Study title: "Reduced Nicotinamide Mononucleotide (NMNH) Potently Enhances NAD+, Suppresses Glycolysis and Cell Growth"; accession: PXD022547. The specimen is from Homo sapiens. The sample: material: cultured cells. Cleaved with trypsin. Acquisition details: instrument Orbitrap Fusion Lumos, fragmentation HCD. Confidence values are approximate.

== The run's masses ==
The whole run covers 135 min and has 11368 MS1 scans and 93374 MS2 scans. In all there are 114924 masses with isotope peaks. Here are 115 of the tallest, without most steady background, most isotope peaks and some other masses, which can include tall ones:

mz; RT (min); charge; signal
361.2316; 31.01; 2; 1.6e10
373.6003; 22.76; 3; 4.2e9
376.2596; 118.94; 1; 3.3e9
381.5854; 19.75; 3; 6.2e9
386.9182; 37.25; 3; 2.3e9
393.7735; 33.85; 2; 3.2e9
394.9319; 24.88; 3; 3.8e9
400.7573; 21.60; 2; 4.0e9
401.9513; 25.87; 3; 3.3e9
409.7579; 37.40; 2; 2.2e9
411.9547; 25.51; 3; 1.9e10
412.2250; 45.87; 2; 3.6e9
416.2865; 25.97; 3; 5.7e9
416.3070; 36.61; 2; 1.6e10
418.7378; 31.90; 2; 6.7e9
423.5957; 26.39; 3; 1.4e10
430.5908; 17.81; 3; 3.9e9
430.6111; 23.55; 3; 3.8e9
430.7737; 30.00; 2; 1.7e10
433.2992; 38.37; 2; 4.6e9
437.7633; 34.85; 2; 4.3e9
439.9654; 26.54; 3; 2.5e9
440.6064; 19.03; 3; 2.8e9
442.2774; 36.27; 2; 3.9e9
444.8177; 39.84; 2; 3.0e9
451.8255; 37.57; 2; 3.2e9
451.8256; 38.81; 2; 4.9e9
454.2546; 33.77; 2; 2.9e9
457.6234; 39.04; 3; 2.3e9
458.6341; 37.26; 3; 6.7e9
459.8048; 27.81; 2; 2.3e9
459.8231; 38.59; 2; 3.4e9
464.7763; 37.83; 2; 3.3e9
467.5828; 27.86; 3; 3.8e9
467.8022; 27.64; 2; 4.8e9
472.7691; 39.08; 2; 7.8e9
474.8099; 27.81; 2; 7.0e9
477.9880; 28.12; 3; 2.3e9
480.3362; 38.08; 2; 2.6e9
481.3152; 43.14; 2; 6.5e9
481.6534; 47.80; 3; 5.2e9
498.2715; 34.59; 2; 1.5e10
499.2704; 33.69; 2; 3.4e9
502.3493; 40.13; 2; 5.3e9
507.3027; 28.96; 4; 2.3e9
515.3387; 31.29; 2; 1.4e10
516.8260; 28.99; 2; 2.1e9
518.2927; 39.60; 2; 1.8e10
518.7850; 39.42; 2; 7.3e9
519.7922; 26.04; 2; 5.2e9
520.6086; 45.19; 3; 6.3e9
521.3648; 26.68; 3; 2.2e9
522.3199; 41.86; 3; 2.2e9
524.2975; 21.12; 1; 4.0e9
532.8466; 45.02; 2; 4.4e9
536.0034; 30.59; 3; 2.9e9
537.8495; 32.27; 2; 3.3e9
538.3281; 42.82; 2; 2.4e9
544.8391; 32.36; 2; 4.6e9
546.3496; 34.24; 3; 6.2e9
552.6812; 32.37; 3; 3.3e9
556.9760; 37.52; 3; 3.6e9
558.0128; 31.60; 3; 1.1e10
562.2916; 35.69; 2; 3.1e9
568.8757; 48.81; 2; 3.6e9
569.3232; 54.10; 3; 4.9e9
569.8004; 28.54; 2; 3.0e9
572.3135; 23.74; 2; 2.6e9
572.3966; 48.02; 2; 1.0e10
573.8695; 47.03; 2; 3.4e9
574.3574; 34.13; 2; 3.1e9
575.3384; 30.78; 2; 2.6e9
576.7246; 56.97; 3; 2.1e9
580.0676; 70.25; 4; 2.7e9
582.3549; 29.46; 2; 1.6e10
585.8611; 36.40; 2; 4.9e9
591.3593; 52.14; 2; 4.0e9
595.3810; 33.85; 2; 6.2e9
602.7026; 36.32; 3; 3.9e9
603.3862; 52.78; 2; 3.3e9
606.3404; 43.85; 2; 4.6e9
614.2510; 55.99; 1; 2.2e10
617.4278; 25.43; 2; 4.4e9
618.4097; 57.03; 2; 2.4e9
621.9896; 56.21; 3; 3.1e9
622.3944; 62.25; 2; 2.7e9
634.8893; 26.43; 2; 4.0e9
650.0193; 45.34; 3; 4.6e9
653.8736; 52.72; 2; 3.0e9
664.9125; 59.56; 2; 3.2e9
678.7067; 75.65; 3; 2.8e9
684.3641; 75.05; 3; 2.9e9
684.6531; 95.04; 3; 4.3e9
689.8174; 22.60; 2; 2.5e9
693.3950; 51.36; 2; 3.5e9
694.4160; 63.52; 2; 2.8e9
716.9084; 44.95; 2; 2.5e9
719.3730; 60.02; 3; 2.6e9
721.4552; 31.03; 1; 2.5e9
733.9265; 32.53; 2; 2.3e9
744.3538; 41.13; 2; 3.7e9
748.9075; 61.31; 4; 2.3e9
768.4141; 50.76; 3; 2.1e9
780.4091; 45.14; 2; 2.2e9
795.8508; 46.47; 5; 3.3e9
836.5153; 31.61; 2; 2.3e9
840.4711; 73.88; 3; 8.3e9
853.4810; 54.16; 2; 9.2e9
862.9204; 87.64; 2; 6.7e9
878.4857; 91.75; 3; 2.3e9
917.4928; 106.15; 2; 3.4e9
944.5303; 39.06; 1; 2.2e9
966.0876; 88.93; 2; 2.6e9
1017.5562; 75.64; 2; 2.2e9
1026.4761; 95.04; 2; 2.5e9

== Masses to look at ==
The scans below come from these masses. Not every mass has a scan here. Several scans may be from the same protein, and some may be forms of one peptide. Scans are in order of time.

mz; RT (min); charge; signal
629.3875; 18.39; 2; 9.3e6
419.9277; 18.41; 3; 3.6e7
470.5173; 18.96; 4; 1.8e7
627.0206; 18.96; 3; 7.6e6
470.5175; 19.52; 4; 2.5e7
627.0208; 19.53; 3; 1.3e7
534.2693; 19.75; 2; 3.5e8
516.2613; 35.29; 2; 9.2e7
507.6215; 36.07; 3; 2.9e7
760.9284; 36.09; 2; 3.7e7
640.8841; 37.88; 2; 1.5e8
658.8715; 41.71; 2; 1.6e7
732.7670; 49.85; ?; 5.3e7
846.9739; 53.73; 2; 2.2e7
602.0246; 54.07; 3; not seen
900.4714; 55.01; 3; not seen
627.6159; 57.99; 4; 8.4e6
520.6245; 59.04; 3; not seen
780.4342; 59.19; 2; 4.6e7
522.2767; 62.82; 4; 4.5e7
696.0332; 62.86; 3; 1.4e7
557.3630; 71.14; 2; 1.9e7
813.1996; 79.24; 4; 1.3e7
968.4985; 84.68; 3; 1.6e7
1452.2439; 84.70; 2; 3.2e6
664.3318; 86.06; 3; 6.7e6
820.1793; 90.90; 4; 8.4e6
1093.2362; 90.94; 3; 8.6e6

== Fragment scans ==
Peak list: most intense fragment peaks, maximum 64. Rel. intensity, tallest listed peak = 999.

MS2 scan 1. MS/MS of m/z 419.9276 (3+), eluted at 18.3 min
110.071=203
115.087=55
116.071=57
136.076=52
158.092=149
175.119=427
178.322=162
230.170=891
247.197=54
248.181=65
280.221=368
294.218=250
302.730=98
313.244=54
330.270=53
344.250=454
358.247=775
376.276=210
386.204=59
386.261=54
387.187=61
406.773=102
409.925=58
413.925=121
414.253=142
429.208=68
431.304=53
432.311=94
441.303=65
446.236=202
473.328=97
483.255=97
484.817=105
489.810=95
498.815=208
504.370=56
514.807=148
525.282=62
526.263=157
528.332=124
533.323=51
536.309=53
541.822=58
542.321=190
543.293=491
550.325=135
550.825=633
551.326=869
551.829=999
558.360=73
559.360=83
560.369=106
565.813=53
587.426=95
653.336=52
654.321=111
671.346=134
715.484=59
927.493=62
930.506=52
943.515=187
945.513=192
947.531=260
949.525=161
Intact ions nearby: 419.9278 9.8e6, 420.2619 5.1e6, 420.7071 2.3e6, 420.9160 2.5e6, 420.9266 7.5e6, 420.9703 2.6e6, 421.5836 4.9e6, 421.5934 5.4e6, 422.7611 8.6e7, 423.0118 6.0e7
Ions assigned:
cleaved tag	230.170
b2++	358.247
y5+	543.293
y1+	175.119
b1++	294.218
b5++	498.815
y4+	446.236
y5-NH3+	526.263
y1-NH3+	158.092
precursor-NH3+++	414.253
y6+	671.346
precursor-H2O+++	413.925
y6-NH3+	654.321
b3++	406.773
b1+	587.426
b5-H2O++	489.810
y4-NH3+	429.208
y5-H2O+	525.282
b2+	715.484
y6-H2O+	653.336
b6-H2O++	533.323
Best hit: [TMT6plex]-K[TMT6plex]QPPSSR (confidence 99%)
Protein: Uncharacterized protein KIAA1671 (KIAA1671, Q9BY89)

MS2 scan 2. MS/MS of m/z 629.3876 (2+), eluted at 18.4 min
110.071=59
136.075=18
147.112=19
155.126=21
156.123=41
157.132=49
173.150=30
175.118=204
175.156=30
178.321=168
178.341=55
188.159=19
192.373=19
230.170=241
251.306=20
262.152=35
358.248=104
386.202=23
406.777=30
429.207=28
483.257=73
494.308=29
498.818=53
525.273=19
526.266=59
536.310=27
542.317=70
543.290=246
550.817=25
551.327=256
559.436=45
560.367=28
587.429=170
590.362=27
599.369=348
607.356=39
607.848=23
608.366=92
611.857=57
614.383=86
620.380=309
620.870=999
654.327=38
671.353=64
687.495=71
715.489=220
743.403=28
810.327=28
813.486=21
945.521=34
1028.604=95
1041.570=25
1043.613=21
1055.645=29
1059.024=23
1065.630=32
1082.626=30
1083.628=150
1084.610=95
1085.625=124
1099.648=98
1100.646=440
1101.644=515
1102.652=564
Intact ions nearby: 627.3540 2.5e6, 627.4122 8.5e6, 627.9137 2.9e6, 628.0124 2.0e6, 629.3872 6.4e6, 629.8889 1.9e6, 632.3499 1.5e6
Same neutral mass as scan 1, in a different charge state and at about the same time. Recurring here: that scan's b1+, b2+, b5++, y1+, y5+ and y6+.
Ions assigned:
precursor-NH3++	620.870
precursor-H2O++	620.380
y5+	543.290
cleaved tag	230.170
b2+	715.489
y1+	175.118
b1+	587.429
a2+	687.495
y6+	671.353
y5-NH3+	526.266
b5++	498.818
a1+	559.436
y6-NH3+	654.327
y2+	262.152
y4-NH3+	429.207
Best hit: [TMT6plex]-K[TMT6plex]QPPSSR (confidence 80%)
Protein: Uncharacterized protein KIAA1671 (KIAA1671, Q9BY89), if the peptide is right

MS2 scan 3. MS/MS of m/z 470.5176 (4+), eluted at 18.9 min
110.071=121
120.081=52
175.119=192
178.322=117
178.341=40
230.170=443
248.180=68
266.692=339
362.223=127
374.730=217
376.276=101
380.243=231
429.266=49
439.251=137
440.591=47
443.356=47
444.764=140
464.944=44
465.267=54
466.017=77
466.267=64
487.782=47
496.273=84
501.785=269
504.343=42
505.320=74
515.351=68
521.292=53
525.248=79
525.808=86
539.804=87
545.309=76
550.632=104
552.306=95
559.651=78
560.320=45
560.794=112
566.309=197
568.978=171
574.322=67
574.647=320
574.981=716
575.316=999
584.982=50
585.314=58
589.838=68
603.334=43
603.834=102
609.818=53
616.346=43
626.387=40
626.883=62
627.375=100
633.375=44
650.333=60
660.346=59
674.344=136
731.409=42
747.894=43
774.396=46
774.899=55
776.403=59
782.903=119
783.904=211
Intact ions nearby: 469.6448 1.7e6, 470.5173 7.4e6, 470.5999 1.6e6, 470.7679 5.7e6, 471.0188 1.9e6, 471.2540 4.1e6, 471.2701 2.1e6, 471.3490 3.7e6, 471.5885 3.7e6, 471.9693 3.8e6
Ions assigned:
cleaved tag	230.170
y2++	266.692
b5++	501.785
b3++	380.243
y4++	374.730
b6++	566.309
y1+	175.119
b4++	444.764
y5++	439.251
b8++	674.344
y7++	560.794
y6++	496.273
precursor-H2O++++	466.017
y2-NH3+	515.351
precursor-H2O++++ isotope	466.267
b7++	609.818
Best hit: [TMT6plex]-GK[TMT6plex]N[Deamidated]ENESEK[TMT6plex]R (confidence 98%)
Protein: Eukaryotic translation initiation factor 1A, Y-chromosomal (EIF1AY, O14602) (or a close relative)

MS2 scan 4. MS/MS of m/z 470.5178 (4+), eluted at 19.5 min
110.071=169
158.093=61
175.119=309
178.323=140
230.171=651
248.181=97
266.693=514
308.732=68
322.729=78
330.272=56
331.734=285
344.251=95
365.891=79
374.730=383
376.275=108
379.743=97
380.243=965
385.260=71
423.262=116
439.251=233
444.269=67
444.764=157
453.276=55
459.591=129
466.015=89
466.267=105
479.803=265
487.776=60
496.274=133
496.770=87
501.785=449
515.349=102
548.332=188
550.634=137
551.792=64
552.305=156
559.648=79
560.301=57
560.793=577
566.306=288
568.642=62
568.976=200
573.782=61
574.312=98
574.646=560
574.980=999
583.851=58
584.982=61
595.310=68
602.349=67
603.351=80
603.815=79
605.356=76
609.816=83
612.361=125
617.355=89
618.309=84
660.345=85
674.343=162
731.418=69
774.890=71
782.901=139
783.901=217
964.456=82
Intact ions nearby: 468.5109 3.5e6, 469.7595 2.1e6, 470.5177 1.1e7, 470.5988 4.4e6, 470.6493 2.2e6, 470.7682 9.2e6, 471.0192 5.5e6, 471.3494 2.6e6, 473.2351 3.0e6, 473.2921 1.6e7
The same precursor as scan 3. The peaks in common include that scan's b6++, b8++, y1+, y2++, y4++, y5++, y6++ and y7++.
Ions assigned:
b3++	380.243
cleaved tag	230.171
y7++	560.793
y2++	266.693
b5++	501.785
y4++	374.730
y1+	175.119
b6++	566.306
y5++	439.251
b8++	674.343
b4++	444.764
y6++	496.274
precursor-H2O++++ isotope	466.267
y2-NH3+	515.349
precursor-H2O++++	466.015
y8++	618.309
b2++	322.729
y7-H2O++	551.792
y1-NH3+	158.093
Best hit: [TMT6plex]-GK[TMT6plex]N[Deamidated]ENESEK[TMT6plex]R (confidence 98%)
Protein: Eukaryotic translation initiation factor 1A, Y-chromosomal (EIF1AY, O14602) (or a close relative)

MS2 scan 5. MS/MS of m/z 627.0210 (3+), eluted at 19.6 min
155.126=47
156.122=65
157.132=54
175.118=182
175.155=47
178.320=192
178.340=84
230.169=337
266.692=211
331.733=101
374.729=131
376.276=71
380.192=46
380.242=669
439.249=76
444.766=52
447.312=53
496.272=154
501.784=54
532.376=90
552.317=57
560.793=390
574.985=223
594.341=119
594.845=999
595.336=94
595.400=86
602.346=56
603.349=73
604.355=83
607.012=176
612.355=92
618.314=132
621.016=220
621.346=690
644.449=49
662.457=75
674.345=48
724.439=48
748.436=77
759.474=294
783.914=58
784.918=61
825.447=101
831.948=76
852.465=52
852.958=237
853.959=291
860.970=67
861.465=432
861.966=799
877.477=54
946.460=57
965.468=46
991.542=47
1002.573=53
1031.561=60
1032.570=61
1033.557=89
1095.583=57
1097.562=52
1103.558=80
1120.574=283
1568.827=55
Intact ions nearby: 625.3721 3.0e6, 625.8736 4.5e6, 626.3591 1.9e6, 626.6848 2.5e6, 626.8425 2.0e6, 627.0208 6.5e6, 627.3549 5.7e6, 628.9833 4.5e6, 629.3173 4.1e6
The same neutral mass as scan 3, in a different charge state. Shared peaks include that scan's b5++, b8++, y1+, y2++, y4++, y5++, y6++ and y7++.
Ions assigned:
precursor-NH3+++	621.346
b3++	380.242
y7++	560.793
cleaved tag	230.169
b3+	759.474
y7+	1120.574
b9++	852.958
precursor-H2O+++	621.016
y2++	266.692
y1+	175.118
y6++	496.272
y8++	618.314
y4++	374.729
y2+	532.376
y7-NH3+	1103.558
y5++	439.249
b5++	501.784
y5+	877.477
b5+	1002.573
b4++	444.766
b2+	644.449
b8++	674.345
y6+	991.542
Best hit: [TMT6plex]-GK[TMT6plex]N[Deamidated]ENESEK[TMT6plex]R (confidence 99%)
Protein: Eukaryotic translation initiation factor 1A, Y-chromosomal (EIF1AY, O14602) (or a close relative)

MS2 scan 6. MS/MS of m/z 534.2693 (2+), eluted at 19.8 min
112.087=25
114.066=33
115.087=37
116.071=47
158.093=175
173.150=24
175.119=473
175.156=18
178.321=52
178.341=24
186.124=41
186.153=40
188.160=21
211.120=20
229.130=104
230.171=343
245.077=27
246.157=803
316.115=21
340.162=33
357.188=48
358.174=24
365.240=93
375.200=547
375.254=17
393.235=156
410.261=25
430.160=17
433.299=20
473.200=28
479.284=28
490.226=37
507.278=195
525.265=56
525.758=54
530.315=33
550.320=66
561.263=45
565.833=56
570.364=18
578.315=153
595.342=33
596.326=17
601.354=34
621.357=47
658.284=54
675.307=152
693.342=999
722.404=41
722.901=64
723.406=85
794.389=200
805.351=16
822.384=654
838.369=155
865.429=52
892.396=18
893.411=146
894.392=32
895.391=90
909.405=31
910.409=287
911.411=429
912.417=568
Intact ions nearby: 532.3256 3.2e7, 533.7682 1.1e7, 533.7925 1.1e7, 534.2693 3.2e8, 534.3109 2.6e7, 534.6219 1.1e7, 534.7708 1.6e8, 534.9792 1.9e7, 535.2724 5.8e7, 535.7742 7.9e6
Ions assigned:
b4+	693.342
y2+	246.157
b5+	822.384
y3+	375.200
y1+	175.119
cleaved tag	230.171
a5+	794.389
b2+	507.278
y1-NH3+	158.093
b1+	393.235
b3+	578.315
y6+	675.307
y2-NH3+	229.130
a1+	365.240
a3+	550.320
precursor-H2O++	525.265
precursor-NH3++	525.758
y6-NH3+	658.284
y3-H2O+	357.188
y5+	561.263
y4+	490.226
y4-NH3+	473.200
a2+	479.284
internal-DE	245.077
R-NH3 immonium	112.087
y3-NH3+	358.174
internal-ADE	316.115
internal-NADE	430.160
b5-NH3+	805.351
Best hit: [TMT6plex]-YNADEAR (confidence 99%)
Protein: Eukaryotic translation initiation factor 1A, Y-chromosomal (EIF1AY, O14602) (or a close relative)

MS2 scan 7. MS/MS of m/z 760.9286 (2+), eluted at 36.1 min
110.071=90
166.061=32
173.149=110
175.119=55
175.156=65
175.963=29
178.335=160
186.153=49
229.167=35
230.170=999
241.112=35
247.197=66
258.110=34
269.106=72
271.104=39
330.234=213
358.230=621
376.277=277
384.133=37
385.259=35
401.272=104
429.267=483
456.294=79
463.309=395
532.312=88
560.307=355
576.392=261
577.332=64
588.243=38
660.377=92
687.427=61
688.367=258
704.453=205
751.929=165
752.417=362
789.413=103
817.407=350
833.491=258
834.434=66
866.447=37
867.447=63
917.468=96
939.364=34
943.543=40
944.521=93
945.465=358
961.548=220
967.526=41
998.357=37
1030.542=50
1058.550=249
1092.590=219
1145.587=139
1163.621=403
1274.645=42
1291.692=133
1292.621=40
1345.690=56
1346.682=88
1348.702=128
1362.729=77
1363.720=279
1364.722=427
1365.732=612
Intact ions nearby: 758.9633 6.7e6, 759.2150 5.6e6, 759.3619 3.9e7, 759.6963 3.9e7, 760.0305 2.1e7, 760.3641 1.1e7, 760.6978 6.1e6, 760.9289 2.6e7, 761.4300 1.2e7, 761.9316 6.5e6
Ions assigned:
cleaved tag	230.170
b1+	358.230
b2+	429.267
y8+	1163.621
y2+	463.309
precursor-NH3++	752.417
b6+	945.465
b3+	560.307
b5+	817.407
y1+	376.277
y3+	576.392
y5+	833.491
b4+	688.367
b7+	1058.550
y6+	961.548
y7+	1092.590
a1+	330.234
y4+	704.453
precursor-H2O++	751.929
b8+	1145.587
a2+	401.272
a5+	789.413
a6+	917.468
y6-NH3+	944.521
a3+	532.312
y4-NH3+	687.427
y6-H2O+	943.543
internal-QE	258.110
Best hit: [TMT6plex]-QAMQEQLSK[TMT6plex] (confidence 99%)
Protein: U3 small nucleolar RNA-associated protein 14 homolog A (UTP14A, Q9BVJ6)

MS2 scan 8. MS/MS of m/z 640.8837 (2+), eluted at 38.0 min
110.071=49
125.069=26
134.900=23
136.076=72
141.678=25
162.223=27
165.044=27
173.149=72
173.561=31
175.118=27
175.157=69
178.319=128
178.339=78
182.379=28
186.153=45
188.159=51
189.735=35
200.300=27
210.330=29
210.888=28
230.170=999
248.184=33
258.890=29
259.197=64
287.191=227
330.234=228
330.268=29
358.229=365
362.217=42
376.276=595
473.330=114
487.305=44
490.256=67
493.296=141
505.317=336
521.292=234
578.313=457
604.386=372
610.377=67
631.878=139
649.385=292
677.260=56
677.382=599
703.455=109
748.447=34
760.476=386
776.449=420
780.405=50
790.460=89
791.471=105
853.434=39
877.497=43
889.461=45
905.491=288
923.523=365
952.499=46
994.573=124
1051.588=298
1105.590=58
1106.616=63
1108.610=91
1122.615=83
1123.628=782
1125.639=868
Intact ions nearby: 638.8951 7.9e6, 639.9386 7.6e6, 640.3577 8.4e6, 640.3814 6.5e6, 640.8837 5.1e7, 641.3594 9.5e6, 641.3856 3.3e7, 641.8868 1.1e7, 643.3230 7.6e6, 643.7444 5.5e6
Ions assigned:
cleaved tag	230.170
b5+	677.382
y1+	376.276
b4+	578.313
b6+	776.449
y5+	760.476
y3+	604.386
b2+	358.229
y2+	505.317
a5+	649.385
b7+	905.491
b3+	521.292
a2+	330.234
b1+	287.191
a3+	493.296
precursor-H2O++	631.878
y7+	994.573
y4+	703.455
Y immonium	136.076
a1+	259.197
y2-H2O+	487.305
a7+	877.497
Best hit: [TMT6plex]-GAYGVVEK[TMT6plex] (confidence 99%)
Protein: Dual specificity mitogen-activated protein kinase kinase 6 (MAP2K6, P52564) (or a close relative)

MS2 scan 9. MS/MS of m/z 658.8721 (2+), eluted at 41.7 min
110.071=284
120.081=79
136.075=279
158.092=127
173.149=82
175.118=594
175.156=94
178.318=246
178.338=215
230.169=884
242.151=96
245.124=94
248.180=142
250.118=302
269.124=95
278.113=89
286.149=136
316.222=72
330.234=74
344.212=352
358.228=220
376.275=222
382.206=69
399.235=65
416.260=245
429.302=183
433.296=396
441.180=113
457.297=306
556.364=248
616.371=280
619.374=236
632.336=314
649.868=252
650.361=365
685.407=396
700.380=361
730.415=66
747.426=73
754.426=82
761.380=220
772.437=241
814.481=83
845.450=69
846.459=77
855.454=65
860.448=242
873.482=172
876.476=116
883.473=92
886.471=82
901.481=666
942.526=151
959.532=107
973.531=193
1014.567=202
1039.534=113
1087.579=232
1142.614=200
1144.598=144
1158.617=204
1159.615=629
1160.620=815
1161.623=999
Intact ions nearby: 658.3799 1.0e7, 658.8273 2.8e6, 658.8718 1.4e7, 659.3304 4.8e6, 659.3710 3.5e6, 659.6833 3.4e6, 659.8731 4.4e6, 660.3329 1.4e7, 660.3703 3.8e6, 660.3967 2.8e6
Ions assigned:
cleaved tag	230.169
b6+	901.481
y1+	175.118
b4+	685.407
precursor-NH3++	650.361
b1+	344.212
y5+	632.336
b2+	457.297
precursor-H2O++	649.868
b3+	556.364
y3+	416.260
y7+	860.448
b5+	772.437
y6+	761.380
b7+	1014.567
b8+	1142.614
y8+	973.531
a2+	429.302
a6+	873.482
y2-NH3+	286.149
y1-NH3+	158.092
b6-H2O+	883.473
b5-H2O+	754.426
y3-NH3+	399.235
Best hit: [TMT6plex]-NLVESELQR (confidence 99%)
Protein: Coiled-coil and C2 domain-containing protein 1A (CC2D1A, Q6P1N0)

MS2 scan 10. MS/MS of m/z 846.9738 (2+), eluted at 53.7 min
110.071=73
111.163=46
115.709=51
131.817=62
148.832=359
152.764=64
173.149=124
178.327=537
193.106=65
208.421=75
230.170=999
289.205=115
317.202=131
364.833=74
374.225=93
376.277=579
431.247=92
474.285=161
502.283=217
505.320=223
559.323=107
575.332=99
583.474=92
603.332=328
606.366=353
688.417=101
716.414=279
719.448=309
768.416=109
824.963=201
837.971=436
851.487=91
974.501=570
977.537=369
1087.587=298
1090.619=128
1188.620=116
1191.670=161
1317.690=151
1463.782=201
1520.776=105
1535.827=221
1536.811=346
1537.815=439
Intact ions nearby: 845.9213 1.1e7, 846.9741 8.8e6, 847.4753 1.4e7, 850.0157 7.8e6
Ions assigned:
cleaved tag	230.170
y1+	376.277
b8+	974.501
precursor-H2O++	837.971
y6+	977.537
y3+	606.366
b5+	603.332
y4+	719.448
b9+	1087.587
b6+	716.414
y2+	505.320
b4+	502.283
y8+	1191.670
a4+	474.285
b11+	1317.690
b1+	317.202
y7+	1090.619
a1+	289.205
a6+	688.417
b2+	374.225
b3+	431.247
Best hit: [TMT6plex]-SGGATIEELTEK[TMT6plex] (confidence 99%)
Protein: Protein SON (SON, P18583)

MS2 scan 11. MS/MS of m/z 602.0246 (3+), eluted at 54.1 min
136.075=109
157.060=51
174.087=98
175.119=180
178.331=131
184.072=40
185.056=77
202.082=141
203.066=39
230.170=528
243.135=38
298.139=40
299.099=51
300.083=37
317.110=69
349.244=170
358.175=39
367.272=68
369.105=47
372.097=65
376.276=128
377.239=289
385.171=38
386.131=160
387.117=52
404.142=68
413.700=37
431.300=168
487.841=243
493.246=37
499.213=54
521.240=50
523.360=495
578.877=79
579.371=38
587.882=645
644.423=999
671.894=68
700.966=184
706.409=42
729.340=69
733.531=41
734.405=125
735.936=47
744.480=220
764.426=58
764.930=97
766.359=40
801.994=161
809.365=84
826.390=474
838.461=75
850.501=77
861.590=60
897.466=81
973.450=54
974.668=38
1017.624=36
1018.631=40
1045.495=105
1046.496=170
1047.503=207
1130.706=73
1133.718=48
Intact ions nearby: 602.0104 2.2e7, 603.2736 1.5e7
Ions assigned:
y7++	644.423
y6++	587.882
cleaved tag	230.170
y5++	523.360
y4++	487.841
y9++	744.480
y8++	700.966
y3++	431.300
y10++	801.994
b4-H2O+	386.131
b2+	202.082
y1+	376.276
a2+	174.087
y6-H2O++	578.877
b2-NH3+	185.056
b3+	317.110
y2++	367.272
b4+	404.142
y3+	861.590
b5-H2O+	499.213
b4-NH3+	387.117
b3-H2O+	299.099
y2+	733.531
b2-H2O+	184.072
internal-SD	203.066
y4+	974.668
y6-NH3++	579.371
internal-LE	243.135
b3-NH3+	300.083
Best hit: NSDSILEAIQK[TMT6plex]K[TMT6plex] (confidence 99%)
Protein: NADH dehydrogenase [ubiquinone] flavoprotein 2, mitochondrial (NDUFV2, P19404)

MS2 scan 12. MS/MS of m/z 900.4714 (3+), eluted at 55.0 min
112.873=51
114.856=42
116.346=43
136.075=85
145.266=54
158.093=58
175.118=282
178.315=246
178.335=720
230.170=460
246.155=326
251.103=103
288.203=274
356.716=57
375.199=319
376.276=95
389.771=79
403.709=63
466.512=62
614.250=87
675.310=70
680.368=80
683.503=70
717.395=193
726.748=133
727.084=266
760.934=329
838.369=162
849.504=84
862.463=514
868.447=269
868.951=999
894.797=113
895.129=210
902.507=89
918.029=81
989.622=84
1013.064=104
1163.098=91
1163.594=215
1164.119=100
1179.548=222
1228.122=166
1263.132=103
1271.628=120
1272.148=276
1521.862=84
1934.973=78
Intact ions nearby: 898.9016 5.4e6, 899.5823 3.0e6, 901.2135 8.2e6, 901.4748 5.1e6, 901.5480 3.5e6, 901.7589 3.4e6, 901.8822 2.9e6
Compared with scan 6, the neutral mass is about 1631.87 Da heavier. Shared peaks include scan 6's y1+, y2+, y3+ and y6+.
Ions assigned:
cleaved tag	230.170
y11++	760.934
y2+	246.155
y3+	375.199
y1+	175.118
b8+	1179.548
b16++ isotope	1163.594
precursor-NH3+++ isotope	895.129
y7+	838.369
precursor-NH3+++	894.797
b13++	1013.064
a2+	251.103
b18++	1263.132
b16++	1163.098
Y immonium	136.075
y6+	675.310
internal-VILK[TMT6plex]	683.503
y1-NH3+	158.093
Best hit: DYQDNK[TMT6plex]ADVILK[TMT6plex]YNADEAR (confidence 85%)
Protein: Eukaryotic translation initiation factor 1A, Y-chromosomal (EIF1AY, O14602) (or a close relative)

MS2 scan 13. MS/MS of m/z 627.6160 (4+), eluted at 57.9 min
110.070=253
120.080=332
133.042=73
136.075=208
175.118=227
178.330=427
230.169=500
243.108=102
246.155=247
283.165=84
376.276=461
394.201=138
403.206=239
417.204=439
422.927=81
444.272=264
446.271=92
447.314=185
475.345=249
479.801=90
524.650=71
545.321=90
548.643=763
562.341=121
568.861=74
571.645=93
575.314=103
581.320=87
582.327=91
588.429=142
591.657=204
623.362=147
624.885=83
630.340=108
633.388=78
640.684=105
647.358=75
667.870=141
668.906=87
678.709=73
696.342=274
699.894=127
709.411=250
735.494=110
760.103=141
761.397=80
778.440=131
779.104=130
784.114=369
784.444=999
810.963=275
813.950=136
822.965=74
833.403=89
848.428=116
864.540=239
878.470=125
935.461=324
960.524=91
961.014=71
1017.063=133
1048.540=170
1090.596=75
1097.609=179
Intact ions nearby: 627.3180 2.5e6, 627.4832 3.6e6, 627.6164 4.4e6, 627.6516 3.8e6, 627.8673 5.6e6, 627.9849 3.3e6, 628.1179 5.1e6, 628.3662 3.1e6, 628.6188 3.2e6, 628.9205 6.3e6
Ions assigned:
b11+++	548.643
cleaved tag	230.169
y1+	376.276
F immonium	120.080
y12++	810.963
b4++	444.272
y2+	475.345
y5+	864.540
b12+++	591.657
precursor-NH3++++	623.362
y3+	588.429
b11-NH3++	813.950
b14++	1017.063
b9-NH3++	699.894
b12-NH3++	878.470
y4+	735.494
b13+++	640.684
b13++	960.524
y8++	624.885
Best hit: [TMT6plex]-ANK[TMT6plex]DATAERIDEFIVK[TMT6plex] (confidence 90%)
Protein: Zinc finger protein ZPR1 (ZPR1, O75312)

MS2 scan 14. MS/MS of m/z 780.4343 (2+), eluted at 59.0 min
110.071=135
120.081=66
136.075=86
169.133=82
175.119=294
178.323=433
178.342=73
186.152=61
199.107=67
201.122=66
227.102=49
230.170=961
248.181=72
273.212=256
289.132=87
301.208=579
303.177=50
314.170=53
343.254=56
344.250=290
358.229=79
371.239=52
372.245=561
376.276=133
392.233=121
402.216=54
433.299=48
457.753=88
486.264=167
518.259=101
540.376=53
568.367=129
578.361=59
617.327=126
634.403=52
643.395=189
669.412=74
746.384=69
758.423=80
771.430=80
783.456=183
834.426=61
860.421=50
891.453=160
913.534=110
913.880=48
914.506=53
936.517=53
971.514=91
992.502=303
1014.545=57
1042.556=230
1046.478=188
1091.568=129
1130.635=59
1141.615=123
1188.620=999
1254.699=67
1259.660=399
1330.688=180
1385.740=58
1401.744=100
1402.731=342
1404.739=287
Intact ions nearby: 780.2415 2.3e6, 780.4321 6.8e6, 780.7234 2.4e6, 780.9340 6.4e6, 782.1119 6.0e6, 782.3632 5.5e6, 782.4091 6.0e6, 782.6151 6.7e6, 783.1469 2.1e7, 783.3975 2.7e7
Ions assigned:
y12+	1188.620
cleaved tag	230.170
b1+	301.208
b2+	372.245
y13+	1259.660
y10+	992.502
y1+	175.119
a2+	344.250
a1+	273.212
b10+	1042.556
b7+	783.456
y9+	891.453
b4+	568.367
y11+	1091.568
b11+	1141.615
b9+	971.514
y2-NH3+	289.132
precursor-H2O++	771.430
b5+	669.412
b12+	1254.699
internal-VT	201.122
y8+	834.426
b13+	1385.740
y3-NH3+	402.216
b8+	914.506
Best hit: [TMT6plex]-AAPVTGGMGAVLMR (confidence 99%)
Protein: Protein SON (SON, P18583)

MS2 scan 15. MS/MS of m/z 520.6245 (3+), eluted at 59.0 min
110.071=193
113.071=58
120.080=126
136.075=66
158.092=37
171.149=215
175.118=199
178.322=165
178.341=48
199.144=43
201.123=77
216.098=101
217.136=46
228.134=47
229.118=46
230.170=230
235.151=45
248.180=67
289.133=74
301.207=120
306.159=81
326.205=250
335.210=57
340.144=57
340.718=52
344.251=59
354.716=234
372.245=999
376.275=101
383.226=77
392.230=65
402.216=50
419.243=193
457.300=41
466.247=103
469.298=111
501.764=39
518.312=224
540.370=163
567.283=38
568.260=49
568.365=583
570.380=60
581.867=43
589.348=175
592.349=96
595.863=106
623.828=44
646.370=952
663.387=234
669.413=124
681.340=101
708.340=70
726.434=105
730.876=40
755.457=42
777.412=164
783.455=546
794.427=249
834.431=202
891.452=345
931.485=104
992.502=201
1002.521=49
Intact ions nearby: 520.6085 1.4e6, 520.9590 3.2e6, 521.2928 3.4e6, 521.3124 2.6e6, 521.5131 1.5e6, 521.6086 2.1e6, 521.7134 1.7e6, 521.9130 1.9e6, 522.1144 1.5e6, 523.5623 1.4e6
Same neutral mass as scan 14, at another charge and at about the same time. The peaks in common include scan 14's b2+, b4+, b5+, b7+, y1+, y8+, y9+ and y10+.
Ions assigned:
b2+	372.245
y6+	646.370
b4+	568.365
b7+	783.455
y9+	891.452
cleaved tag	230.170
y4+	518.312
y8+	834.431
y10+	992.502
y1+	175.118
y3+	419.243
y5+	589.348
y7+	777.412
a4+	540.370
b5+	669.413
b1+	301.207
b3+	469.298
b6+	726.434
internal-TGG	216.098
y2+	306.159
internal-VT	201.123
y2-NH3+	289.133
a2+	344.251
y3-NH3+	402.216
internal-GAV	228.134
a7+	755.457
y1-NH3+	158.092
Best hit: [TMT6plex]-AAPVTGGMGAVLMR (confidence 99%)
Protein: Protein SON (SON, P18583)

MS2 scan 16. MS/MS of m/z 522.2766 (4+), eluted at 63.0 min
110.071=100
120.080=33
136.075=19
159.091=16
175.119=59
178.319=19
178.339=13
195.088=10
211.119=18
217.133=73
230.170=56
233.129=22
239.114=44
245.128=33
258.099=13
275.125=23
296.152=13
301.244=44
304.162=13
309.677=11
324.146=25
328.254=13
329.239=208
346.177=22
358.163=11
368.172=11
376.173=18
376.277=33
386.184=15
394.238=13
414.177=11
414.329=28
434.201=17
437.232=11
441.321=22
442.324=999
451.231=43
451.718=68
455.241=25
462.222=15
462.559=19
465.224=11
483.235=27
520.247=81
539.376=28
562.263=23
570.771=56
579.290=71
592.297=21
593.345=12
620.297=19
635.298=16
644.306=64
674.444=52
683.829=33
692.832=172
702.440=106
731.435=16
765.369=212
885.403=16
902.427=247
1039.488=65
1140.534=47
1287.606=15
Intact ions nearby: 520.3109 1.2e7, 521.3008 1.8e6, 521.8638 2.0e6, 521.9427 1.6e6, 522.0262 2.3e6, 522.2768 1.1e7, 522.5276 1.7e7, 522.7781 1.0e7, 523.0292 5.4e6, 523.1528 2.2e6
Ions assigned:
b2+	442.324
y6+	902.427
y5+	765.369
b1+	329.239
y10++	692.832
b4+	702.440
H immonium	110.071
y7++	520.247
internal-PF-CO	217.133
y4+	579.290
y6++	451.718
y7+	1039.488
y9++	644.306
y1+	175.119
y8++	570.771
cleaved tag	230.170
a4+	674.444
y8+	1140.534
internal-TH	239.114
a1+	301.244
y3+	451.231
internal-PF	245.128
y10-H2O++	683.829
F immonium	120.080
b3+	539.376
a2+	414.329
internal-PFTH	483.235
internal-HW	324.146
y4-NH3+	562.263
internal-HH	275.125
internal-PFT	346.177
internal-PFTHH	620.297
Y immonium	136.075
y10+++ isotope	462.559
internal-THH	376.173
internal-TH-CO	211.119
y3-NH3+	434.201
y6-NH3+	885.403
W immonium	159.091
y9-H2O++	635.298
y10+++	462.222
internal-FTH	386.184
y9+	1287.606
internal-HW-CO	296.152
y2+	304.162
internal-THH-H2O	358.163
internal-FTH-H2O	368.172
Best hit: [TMT6plex]-VLPYPFTHHWQFER (confidence 99%)
Protein: U3 small nucleolar RNA-associated protein 14 homolog A (UTP14A, Q9BVJ6)

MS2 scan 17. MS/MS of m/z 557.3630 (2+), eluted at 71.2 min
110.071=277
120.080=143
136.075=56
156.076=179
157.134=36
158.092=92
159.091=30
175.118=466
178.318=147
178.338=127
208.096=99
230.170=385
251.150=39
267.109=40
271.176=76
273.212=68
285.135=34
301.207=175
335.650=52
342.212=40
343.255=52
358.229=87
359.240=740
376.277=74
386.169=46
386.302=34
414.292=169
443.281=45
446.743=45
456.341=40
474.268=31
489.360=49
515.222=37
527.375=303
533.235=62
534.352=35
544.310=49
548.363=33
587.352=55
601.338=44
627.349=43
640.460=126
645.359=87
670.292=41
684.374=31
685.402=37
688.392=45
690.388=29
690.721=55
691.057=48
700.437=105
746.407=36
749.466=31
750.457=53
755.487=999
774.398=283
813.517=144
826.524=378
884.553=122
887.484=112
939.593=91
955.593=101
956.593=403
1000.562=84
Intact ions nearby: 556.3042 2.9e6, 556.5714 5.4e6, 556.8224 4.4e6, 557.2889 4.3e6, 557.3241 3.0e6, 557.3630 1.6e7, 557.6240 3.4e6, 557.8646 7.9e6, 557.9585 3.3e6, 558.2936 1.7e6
Ions assigned:
b5+	755.487
y3+	359.240
y1+	175.118
cleaved tag	230.170
b6+	826.524
b3+	527.375
b1+	301.207
b2+	414.292
y7+	813.517
b4+	640.460
y6+	700.437
y1-NH3+	158.092
y2-NH3+	271.176
a1+	273.212
y5+	587.352
y3-NH3+	342.212
precursor-H2O++	548.363
y4+	474.268
Best hit: [TMT6plex]-ALLLDALR (confidence 99%)
Protein: GH3 domain-containing protein (GHDC, Q8N2G8)

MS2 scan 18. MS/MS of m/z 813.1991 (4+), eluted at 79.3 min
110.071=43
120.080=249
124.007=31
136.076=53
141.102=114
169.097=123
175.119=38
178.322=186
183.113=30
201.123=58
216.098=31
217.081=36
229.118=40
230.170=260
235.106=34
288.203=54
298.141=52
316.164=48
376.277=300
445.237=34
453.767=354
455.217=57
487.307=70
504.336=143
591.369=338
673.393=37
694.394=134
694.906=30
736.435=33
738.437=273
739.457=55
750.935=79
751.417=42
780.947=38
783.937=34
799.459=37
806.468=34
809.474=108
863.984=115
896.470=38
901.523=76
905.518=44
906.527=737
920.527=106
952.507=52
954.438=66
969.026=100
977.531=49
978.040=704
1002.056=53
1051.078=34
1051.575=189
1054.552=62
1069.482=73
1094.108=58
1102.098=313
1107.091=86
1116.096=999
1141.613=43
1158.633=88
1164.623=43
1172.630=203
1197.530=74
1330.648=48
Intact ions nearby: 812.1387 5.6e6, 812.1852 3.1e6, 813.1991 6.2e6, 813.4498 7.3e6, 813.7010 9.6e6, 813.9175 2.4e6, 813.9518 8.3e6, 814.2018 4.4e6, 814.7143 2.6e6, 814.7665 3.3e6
Ions assigned:
b18++	1116.096
y6+	906.527
b16++	978.040
y6++	453.767
y3+	591.369
y1+	376.277
y4+	738.437
cleaved tag	230.170
F immonium	120.080
b19++	1172.630
b17++	1051.575
y2+	504.336
b11++	694.394
internal-PA	169.097
b14++	863.984
internal-PA-CO	141.102
y5+	809.474
b15++	920.527
b16-H2O++	969.026
b18-H2O++	1107.091
b12++	750.935
b6+	901.523
y2-NH3+	487.307
a2+	201.123
internal-PELD	455.217
internal-PAF	316.164
b2+	229.118
y24++++	780.947
b13++	799.459
internal-TD	217.081
internal-SQ	216.098
Best hit: EVVK[TMT6plex]TDSAATRIPELDFEIPAFSQK[TMT6plex] (confidence 99%)
Protein: Zinc finger protein ZPR1 (ZPR1, O75312)

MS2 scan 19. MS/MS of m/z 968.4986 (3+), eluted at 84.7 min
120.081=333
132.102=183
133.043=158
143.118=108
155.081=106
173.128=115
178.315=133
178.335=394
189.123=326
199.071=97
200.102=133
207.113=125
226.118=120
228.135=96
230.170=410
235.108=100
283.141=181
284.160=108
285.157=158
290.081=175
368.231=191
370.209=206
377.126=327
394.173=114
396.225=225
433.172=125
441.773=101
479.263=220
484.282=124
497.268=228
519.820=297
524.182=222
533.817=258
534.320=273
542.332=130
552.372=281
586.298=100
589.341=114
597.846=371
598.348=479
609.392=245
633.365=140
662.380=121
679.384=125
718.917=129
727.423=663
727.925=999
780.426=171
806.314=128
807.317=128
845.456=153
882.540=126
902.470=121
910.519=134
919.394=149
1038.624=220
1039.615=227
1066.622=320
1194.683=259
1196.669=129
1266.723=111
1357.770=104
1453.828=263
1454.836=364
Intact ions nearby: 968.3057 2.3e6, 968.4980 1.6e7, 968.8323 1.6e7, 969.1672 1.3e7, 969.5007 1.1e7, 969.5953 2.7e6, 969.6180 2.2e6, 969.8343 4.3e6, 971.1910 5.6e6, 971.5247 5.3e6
Ions assigned:
y13++ isotope	727.925
y13++	727.423
cleaved tag	230.170
y13+ isotope	1454.836
F immonium	120.081
b3-H2O+	377.126
y2+	189.123
internal-PPK[TMT6plex]	552.372
y13+	1453.828
internal-PPK[TMT6plex]G	609.392
internal-PAGGL	396.225
b4+	524.182
y4-H2O+	370.209
y1+	132.102
internal-PAGG	283.141
C(cam) immonium	133.043
internal-GVQ	285.157
y9+	845.456
b9+	919.394
y13-NH3++	718.917
b8+	806.314
b8+ isotope	807.317
a2+	207.113
y10+	902.470
internal-PAG	226.118
b2+	235.108
internal-PGFGVQ	586.298
internal-GGL	228.135
Best hit: FSC[Carbamidomethyl]EPAGGLTSLTEPPK[TMT6plex]GPGFGVQAGL (confidence 90%)
Protein: NADH dehydrogenase [ubiquinone] flavoprotein 2, mitochondrial (NDUFV2, P19404)

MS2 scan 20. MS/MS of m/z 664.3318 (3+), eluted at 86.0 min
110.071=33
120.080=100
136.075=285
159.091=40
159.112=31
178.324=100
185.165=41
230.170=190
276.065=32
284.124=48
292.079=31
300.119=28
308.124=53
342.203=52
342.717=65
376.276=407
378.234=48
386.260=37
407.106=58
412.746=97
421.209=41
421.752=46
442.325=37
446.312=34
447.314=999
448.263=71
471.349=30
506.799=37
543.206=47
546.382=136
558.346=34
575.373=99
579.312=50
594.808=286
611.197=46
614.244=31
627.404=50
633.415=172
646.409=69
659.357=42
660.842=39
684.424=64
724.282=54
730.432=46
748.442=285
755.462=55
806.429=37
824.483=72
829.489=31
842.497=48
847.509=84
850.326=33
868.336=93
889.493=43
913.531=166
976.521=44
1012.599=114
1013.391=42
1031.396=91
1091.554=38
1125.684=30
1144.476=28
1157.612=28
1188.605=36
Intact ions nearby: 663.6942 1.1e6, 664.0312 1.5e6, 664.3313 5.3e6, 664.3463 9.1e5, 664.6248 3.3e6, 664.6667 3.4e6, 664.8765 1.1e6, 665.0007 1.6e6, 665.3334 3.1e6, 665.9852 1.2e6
Ions assigned:
y2+	447.314
y1+	376.276
Y immonium	136.075
y5+	748.442
cleaved tag	230.170
y4+	633.415
y3+	546.382
F immonium	120.080
b8+	868.336
b9+	1031.396
y6+	847.509
b3+	407.106
b6+	724.282
internal-SGY	308.124
b5+	611.197
y5-H2O+	730.432
b9-H2O+	1013.391
internal-ISGY	421.209
b8-H2O+	850.326
internal-C[Carbamidomethyl]D	276.065
b2+	292.079
b10+	1144.476
Best hit: MC[Carbamidomethyl]DFGISGYLVDSVAK[TMT6plex] (confidence 99%)
Protein: Dual specificity mitogen-activated protein kinase kinase 6 (MAP2K6, P52564) (or a close relative)

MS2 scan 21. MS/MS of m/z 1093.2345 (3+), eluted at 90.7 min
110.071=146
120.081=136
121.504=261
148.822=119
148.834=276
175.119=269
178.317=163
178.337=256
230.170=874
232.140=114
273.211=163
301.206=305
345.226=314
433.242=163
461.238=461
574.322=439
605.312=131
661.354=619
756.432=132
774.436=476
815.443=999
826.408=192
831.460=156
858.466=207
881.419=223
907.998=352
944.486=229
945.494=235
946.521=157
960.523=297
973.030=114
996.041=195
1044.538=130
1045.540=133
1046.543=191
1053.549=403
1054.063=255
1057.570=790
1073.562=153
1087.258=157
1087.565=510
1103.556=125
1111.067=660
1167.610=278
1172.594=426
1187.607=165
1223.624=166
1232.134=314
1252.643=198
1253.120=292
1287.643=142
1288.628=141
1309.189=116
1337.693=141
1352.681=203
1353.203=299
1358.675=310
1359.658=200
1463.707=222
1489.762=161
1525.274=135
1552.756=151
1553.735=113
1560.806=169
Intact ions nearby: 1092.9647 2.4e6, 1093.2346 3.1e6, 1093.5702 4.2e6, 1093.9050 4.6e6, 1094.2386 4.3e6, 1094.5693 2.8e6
Ions assigned:
y7+	815.443
cleaved tag	230.170
y9+	1057.570
b16++	1111.067
b4+	661.354
precursor-NH3+++	1087.565
b5+	774.436
b2+	461.238
b3+	574.322
y10+	1172.594
b15++	1053.549
y14++	907.998
b18++	1232.134
y3+	345.226
y12+	1358.675
b1+	301.206
b13++	960.523
b17++	1167.610
y1+	175.119
b7+	945.494
y8+	944.486
b11+	1463.707
y13++	858.466
y22++	1352.681
y20++	1252.643
b14++	996.041
b18-NH3++	1223.624
b9+	1187.607
a2+	433.242
a1+	273.211
b6+	831.460
b8+	1073.562
F immonium	120.081
b5-H2O+	756.432
y5+	605.312
b15-H2O++	1044.538
y21++	1309.189
y2+	232.140
Best hit: [TMT6plex]-AC[Carbamidomethyl]ISIGNQNFEVK[TMT6plex]ADDLEPIMELGR (confidence 99%)
Protein: Dual specificity mitogen-activated protein kinase kinase 6 (MAP2K6, P52564)

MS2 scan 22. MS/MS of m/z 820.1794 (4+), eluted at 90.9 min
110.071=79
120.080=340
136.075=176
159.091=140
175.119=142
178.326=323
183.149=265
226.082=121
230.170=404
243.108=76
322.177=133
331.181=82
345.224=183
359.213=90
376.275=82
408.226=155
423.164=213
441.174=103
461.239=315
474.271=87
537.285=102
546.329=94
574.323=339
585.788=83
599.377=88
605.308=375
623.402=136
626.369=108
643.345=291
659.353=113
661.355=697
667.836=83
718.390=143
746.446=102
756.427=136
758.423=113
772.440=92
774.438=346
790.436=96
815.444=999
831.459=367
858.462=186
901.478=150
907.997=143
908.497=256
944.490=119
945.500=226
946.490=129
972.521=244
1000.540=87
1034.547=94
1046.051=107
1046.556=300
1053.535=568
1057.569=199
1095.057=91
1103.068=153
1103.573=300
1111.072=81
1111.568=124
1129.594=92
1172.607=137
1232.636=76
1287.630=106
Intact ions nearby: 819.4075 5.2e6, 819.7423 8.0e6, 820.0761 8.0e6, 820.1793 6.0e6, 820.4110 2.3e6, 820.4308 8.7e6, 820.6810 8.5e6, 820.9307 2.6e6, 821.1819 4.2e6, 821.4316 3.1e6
Same neutral mass as scan 21, in a different charge state and at about the same time. The peaks in common include that scan's y3+, y5+, y7+, y8+, y9+, y10+, y13++ and y14++.
Ions assigned:
y7+	815.444
b4+	661.355
cleaved tag	230.170
y5+	605.308
b6+	831.459
b5+	774.438
F immonium	120.080
b3+	574.323
b2+	461.239
y17++ isotope	1103.573
b4-H2O+	643.345
y14++ isotope	908.497
y15++	972.521
b7+	945.500
y9+	1057.569
y13++	858.462
y3+	345.224
y7++	408.226
y17++	1103.068
y6+	718.390
y14++	907.997
y1+	175.119
y10+	1172.607
b5-H2O+	756.427
b16++ isotope	1111.568
y8+	944.490
internal-K[TMT6plex]ADD	659.353
y16++	1046.051
y11+	1287.630
a5+	746.446
a3+	546.329
y4+	474.271
b16++	1111.072
internal-NQ	243.108
Best hit: [TMT6plex]-AC[Carbamidomethyl]ISIGNQNFEVK[TMT6plex]ADDLEPIMELGR (confidence 99%)
Protein: Dual specificity mitogen-activated protein kinase kinase 6 (MAP2K6, P52564)

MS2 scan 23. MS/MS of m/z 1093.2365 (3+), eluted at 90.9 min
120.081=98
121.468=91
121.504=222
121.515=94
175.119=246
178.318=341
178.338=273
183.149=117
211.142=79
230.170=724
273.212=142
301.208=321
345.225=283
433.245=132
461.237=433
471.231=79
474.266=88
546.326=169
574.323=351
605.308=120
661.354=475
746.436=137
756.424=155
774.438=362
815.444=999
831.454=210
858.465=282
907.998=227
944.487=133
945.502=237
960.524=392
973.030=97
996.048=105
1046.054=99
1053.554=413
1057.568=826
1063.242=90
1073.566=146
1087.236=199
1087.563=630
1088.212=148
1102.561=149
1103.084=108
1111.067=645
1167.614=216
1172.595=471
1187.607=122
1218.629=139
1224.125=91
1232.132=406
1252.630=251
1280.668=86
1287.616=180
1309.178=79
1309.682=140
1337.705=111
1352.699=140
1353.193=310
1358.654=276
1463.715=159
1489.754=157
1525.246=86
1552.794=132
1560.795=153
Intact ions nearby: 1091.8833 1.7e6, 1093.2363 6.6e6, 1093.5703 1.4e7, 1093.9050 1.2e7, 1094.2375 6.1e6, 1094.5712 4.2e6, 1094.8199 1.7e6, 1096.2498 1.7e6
Same neutral mass as scan 22, at another charge and at about the same time. Recurring here: that scan's y8+, y9+, y10+, y11+, y13++, y14++, y16++ and y17++.
Ions assigned:
y7+	815.444
y9+	1057.568
cleaved tag	230.170
b16++	1111.067
precursor-NH3+++	1087.563
b4+	661.354
y10+	1172.595
b2+	461.237
b15++	1053.554
b18++	1232.132
b13++	960.524
b5+	774.438
b3+	574.323
b1+	301.208
y22++ isotope	1353.193
y3+	345.225
y13++	858.465
y12+	1358.654
y20++	1252.630
y1+	175.119
b7+	945.502
y14++	907.998
b17++	1167.614
b6+	831.454
precursor-H2O+++	1087.236
y11+	1287.616
a3+	546.326
b11+	1463.715
b5-H2O+	756.424
b16-NH3++	1102.561
b8+	1073.566
a1+	273.212
y21++ isotope	1309.682
y22++	1352.699
y8+	944.487
a2+	433.245
b9+	1187.607
y5+	605.308
internal-PI-CO	183.149
y17++	1103.084
b14++	996.048
y16++	1046.054
F immonium	120.081
y19++	1224.125
y4+	474.266
b19++	1280.668
y21++	1309.178
internal-PI	211.142
Best hit: [TMT6plex]-AC[Carbamidomethyl]ISIGNQNFEVK[TMT6plex]ADDLEPIMELGR (confidence 99%)
Protein: Dual specificity mitogen-activated protein kinase kinase 6 (MAP2K6, P52564)

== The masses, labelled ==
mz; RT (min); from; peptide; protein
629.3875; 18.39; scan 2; [TMT6plex]-K[TMT6plex]QPPSSR (uncertain); KIAA1671, if the peptide is right
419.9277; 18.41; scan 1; [TMT6plex]-K[TMT6plex]QPPSSR; KIAA1671
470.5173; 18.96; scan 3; [TMT6plex]-GK[TMT6plex]N[Deamidated]ENESEK[TMT6plex]R; EIF1AY (or a close relative)
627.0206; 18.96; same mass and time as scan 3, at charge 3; [TMT6plex]-GK[TMT6plex]N[Deamidated]ENESEK[TMT6plex]R; EIF1AY (or a close relative)
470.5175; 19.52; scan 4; [TMT6plex]-GK[TMT6plex]N[Deamidated]ENESEK[TMT6plex]R; EIF1AY (or a close relative)
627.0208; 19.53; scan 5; [TMT6plex]-GK[TMT6plex]N[Deamidated]ENESEK[TMT6plex]R; EIF1AY (or a close relative)
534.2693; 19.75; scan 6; [TMT6plex]-YNADEAR; EIF1AY (or a close relative)
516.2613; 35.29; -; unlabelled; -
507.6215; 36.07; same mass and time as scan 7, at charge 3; [TMT6plex]-QAMQEQLSK[TMT6plex]; UTP14A
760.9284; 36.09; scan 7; [TMT6plex]-QAMQEQLSK[TMT6plex]; UTP14A
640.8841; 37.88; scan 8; [TMT6plex]-GAYGVVEK[TMT6plex]; MAP2K6 (or a close relative)
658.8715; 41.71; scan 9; [TMT6plex]-NLVESELQR; CC2D1A
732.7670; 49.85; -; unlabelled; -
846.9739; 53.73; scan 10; [TMT6plex]-SGGATIEELTEK[TMT6plex]; SON
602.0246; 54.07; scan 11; NSDSILEAIQK[TMT6plex]K[TMT6plex]; NDUFV2
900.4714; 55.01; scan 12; DYQDNK[TMT6plex]ADVILK[TMT6plex]YNADEAR; EIF1AY (or a close relative)
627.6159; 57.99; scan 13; [TMT6plex]-ANK[TMT6plex]DATAERIDEFIVK[TMT6plex]; ZPR1
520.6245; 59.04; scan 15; [TMT6plex]-AAPVTGGMGAVLMR; SON
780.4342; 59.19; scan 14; [TMT6plex]-AAPVTGGMGAVLMR; SON
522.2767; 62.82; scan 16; [TMT6plex]-VLPYPFTHHWQFER; UTP14A
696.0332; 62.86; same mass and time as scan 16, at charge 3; [TMT6plex]-VLPYPFTHHWQFER; UTP14A
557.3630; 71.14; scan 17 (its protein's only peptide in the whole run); [TMT6plex]-ALLLDALR; GHDC (rests on one peptide)
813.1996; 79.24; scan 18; EVVK[TMT6plex]TDSAATRIPELDFEIPAFSQK[TMT6plex]; ZPR1
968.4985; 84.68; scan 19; FSC[Carbamidomethyl]EPAGGLTSLTEPPK[TMT6plex]GPGFGVQAGL; NDUFV2
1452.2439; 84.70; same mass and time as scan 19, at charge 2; FSC[Carbamidomethyl]EPAGGLTSLTEPPK[TMT6plex]GPGFGVQAGL; NDUFV2
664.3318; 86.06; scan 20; MC[Carbamidomethyl]DFGISGYLVDSVAK[TMT6plex]; MAP2K6 (or a close relative)
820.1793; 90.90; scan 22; [TMT6plex]-AC[Carbamidomethyl]ISIGNQNFEVK[TMT6plex]ADDLEPIMELGR; MAP2K6
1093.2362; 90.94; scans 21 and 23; [TMT6plex]-AC[Carbamidomethyl]ISIGNQNFEVK[TMT6plex]ADDLEPIMELGR; MAP2K6

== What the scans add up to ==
- Scans 3, 4, 5, 6 and 12: 3 peptides of Eukaryotic translation initiation factor 1A, Y-chromosomal (EIF1AY, O14602). These scans cover residues 15-24 and 83-101 of its 144 residues. Each could also come from a close relative.
- Scans 7 and 16: 2 peptides of U3 small nucleolar RNA-associated protein 14 homolog A (UTP14A, Q9BVJ6). These scans cover residues 321-329 and 684-697 of its 771 residues.
- Scans 8, 20, 21, 22 and 23: 3 peptides of Dual specificity mitogen-activated protein kinase kinase 6 (MAP2K6, P52564). These scans cover residues 37-69 and 195-210 of its 334 residues. 2 of the peptides could also come from a close relative.
- Scans 10, 14 and 15: 2 peptides of Protein SON (SON, P18583). These scans cover residues 2097-2108 and 2301-2314 of its 2426 residues.
- Scans 11 and 19: 2 peptides of NADH dehydrogenase [ubiquinone] flavoprotein 2, mitochondrial (NDUFV2, P19404). These scans cover residues 144-155 and 223-249 of its 249 residues.
- Scans 13 and 18: 2 peptides of Zinc finger protein ZPR1 (ZPR1, O75312). These scans cover residues 116-140 and 166-181 of its 459 residues.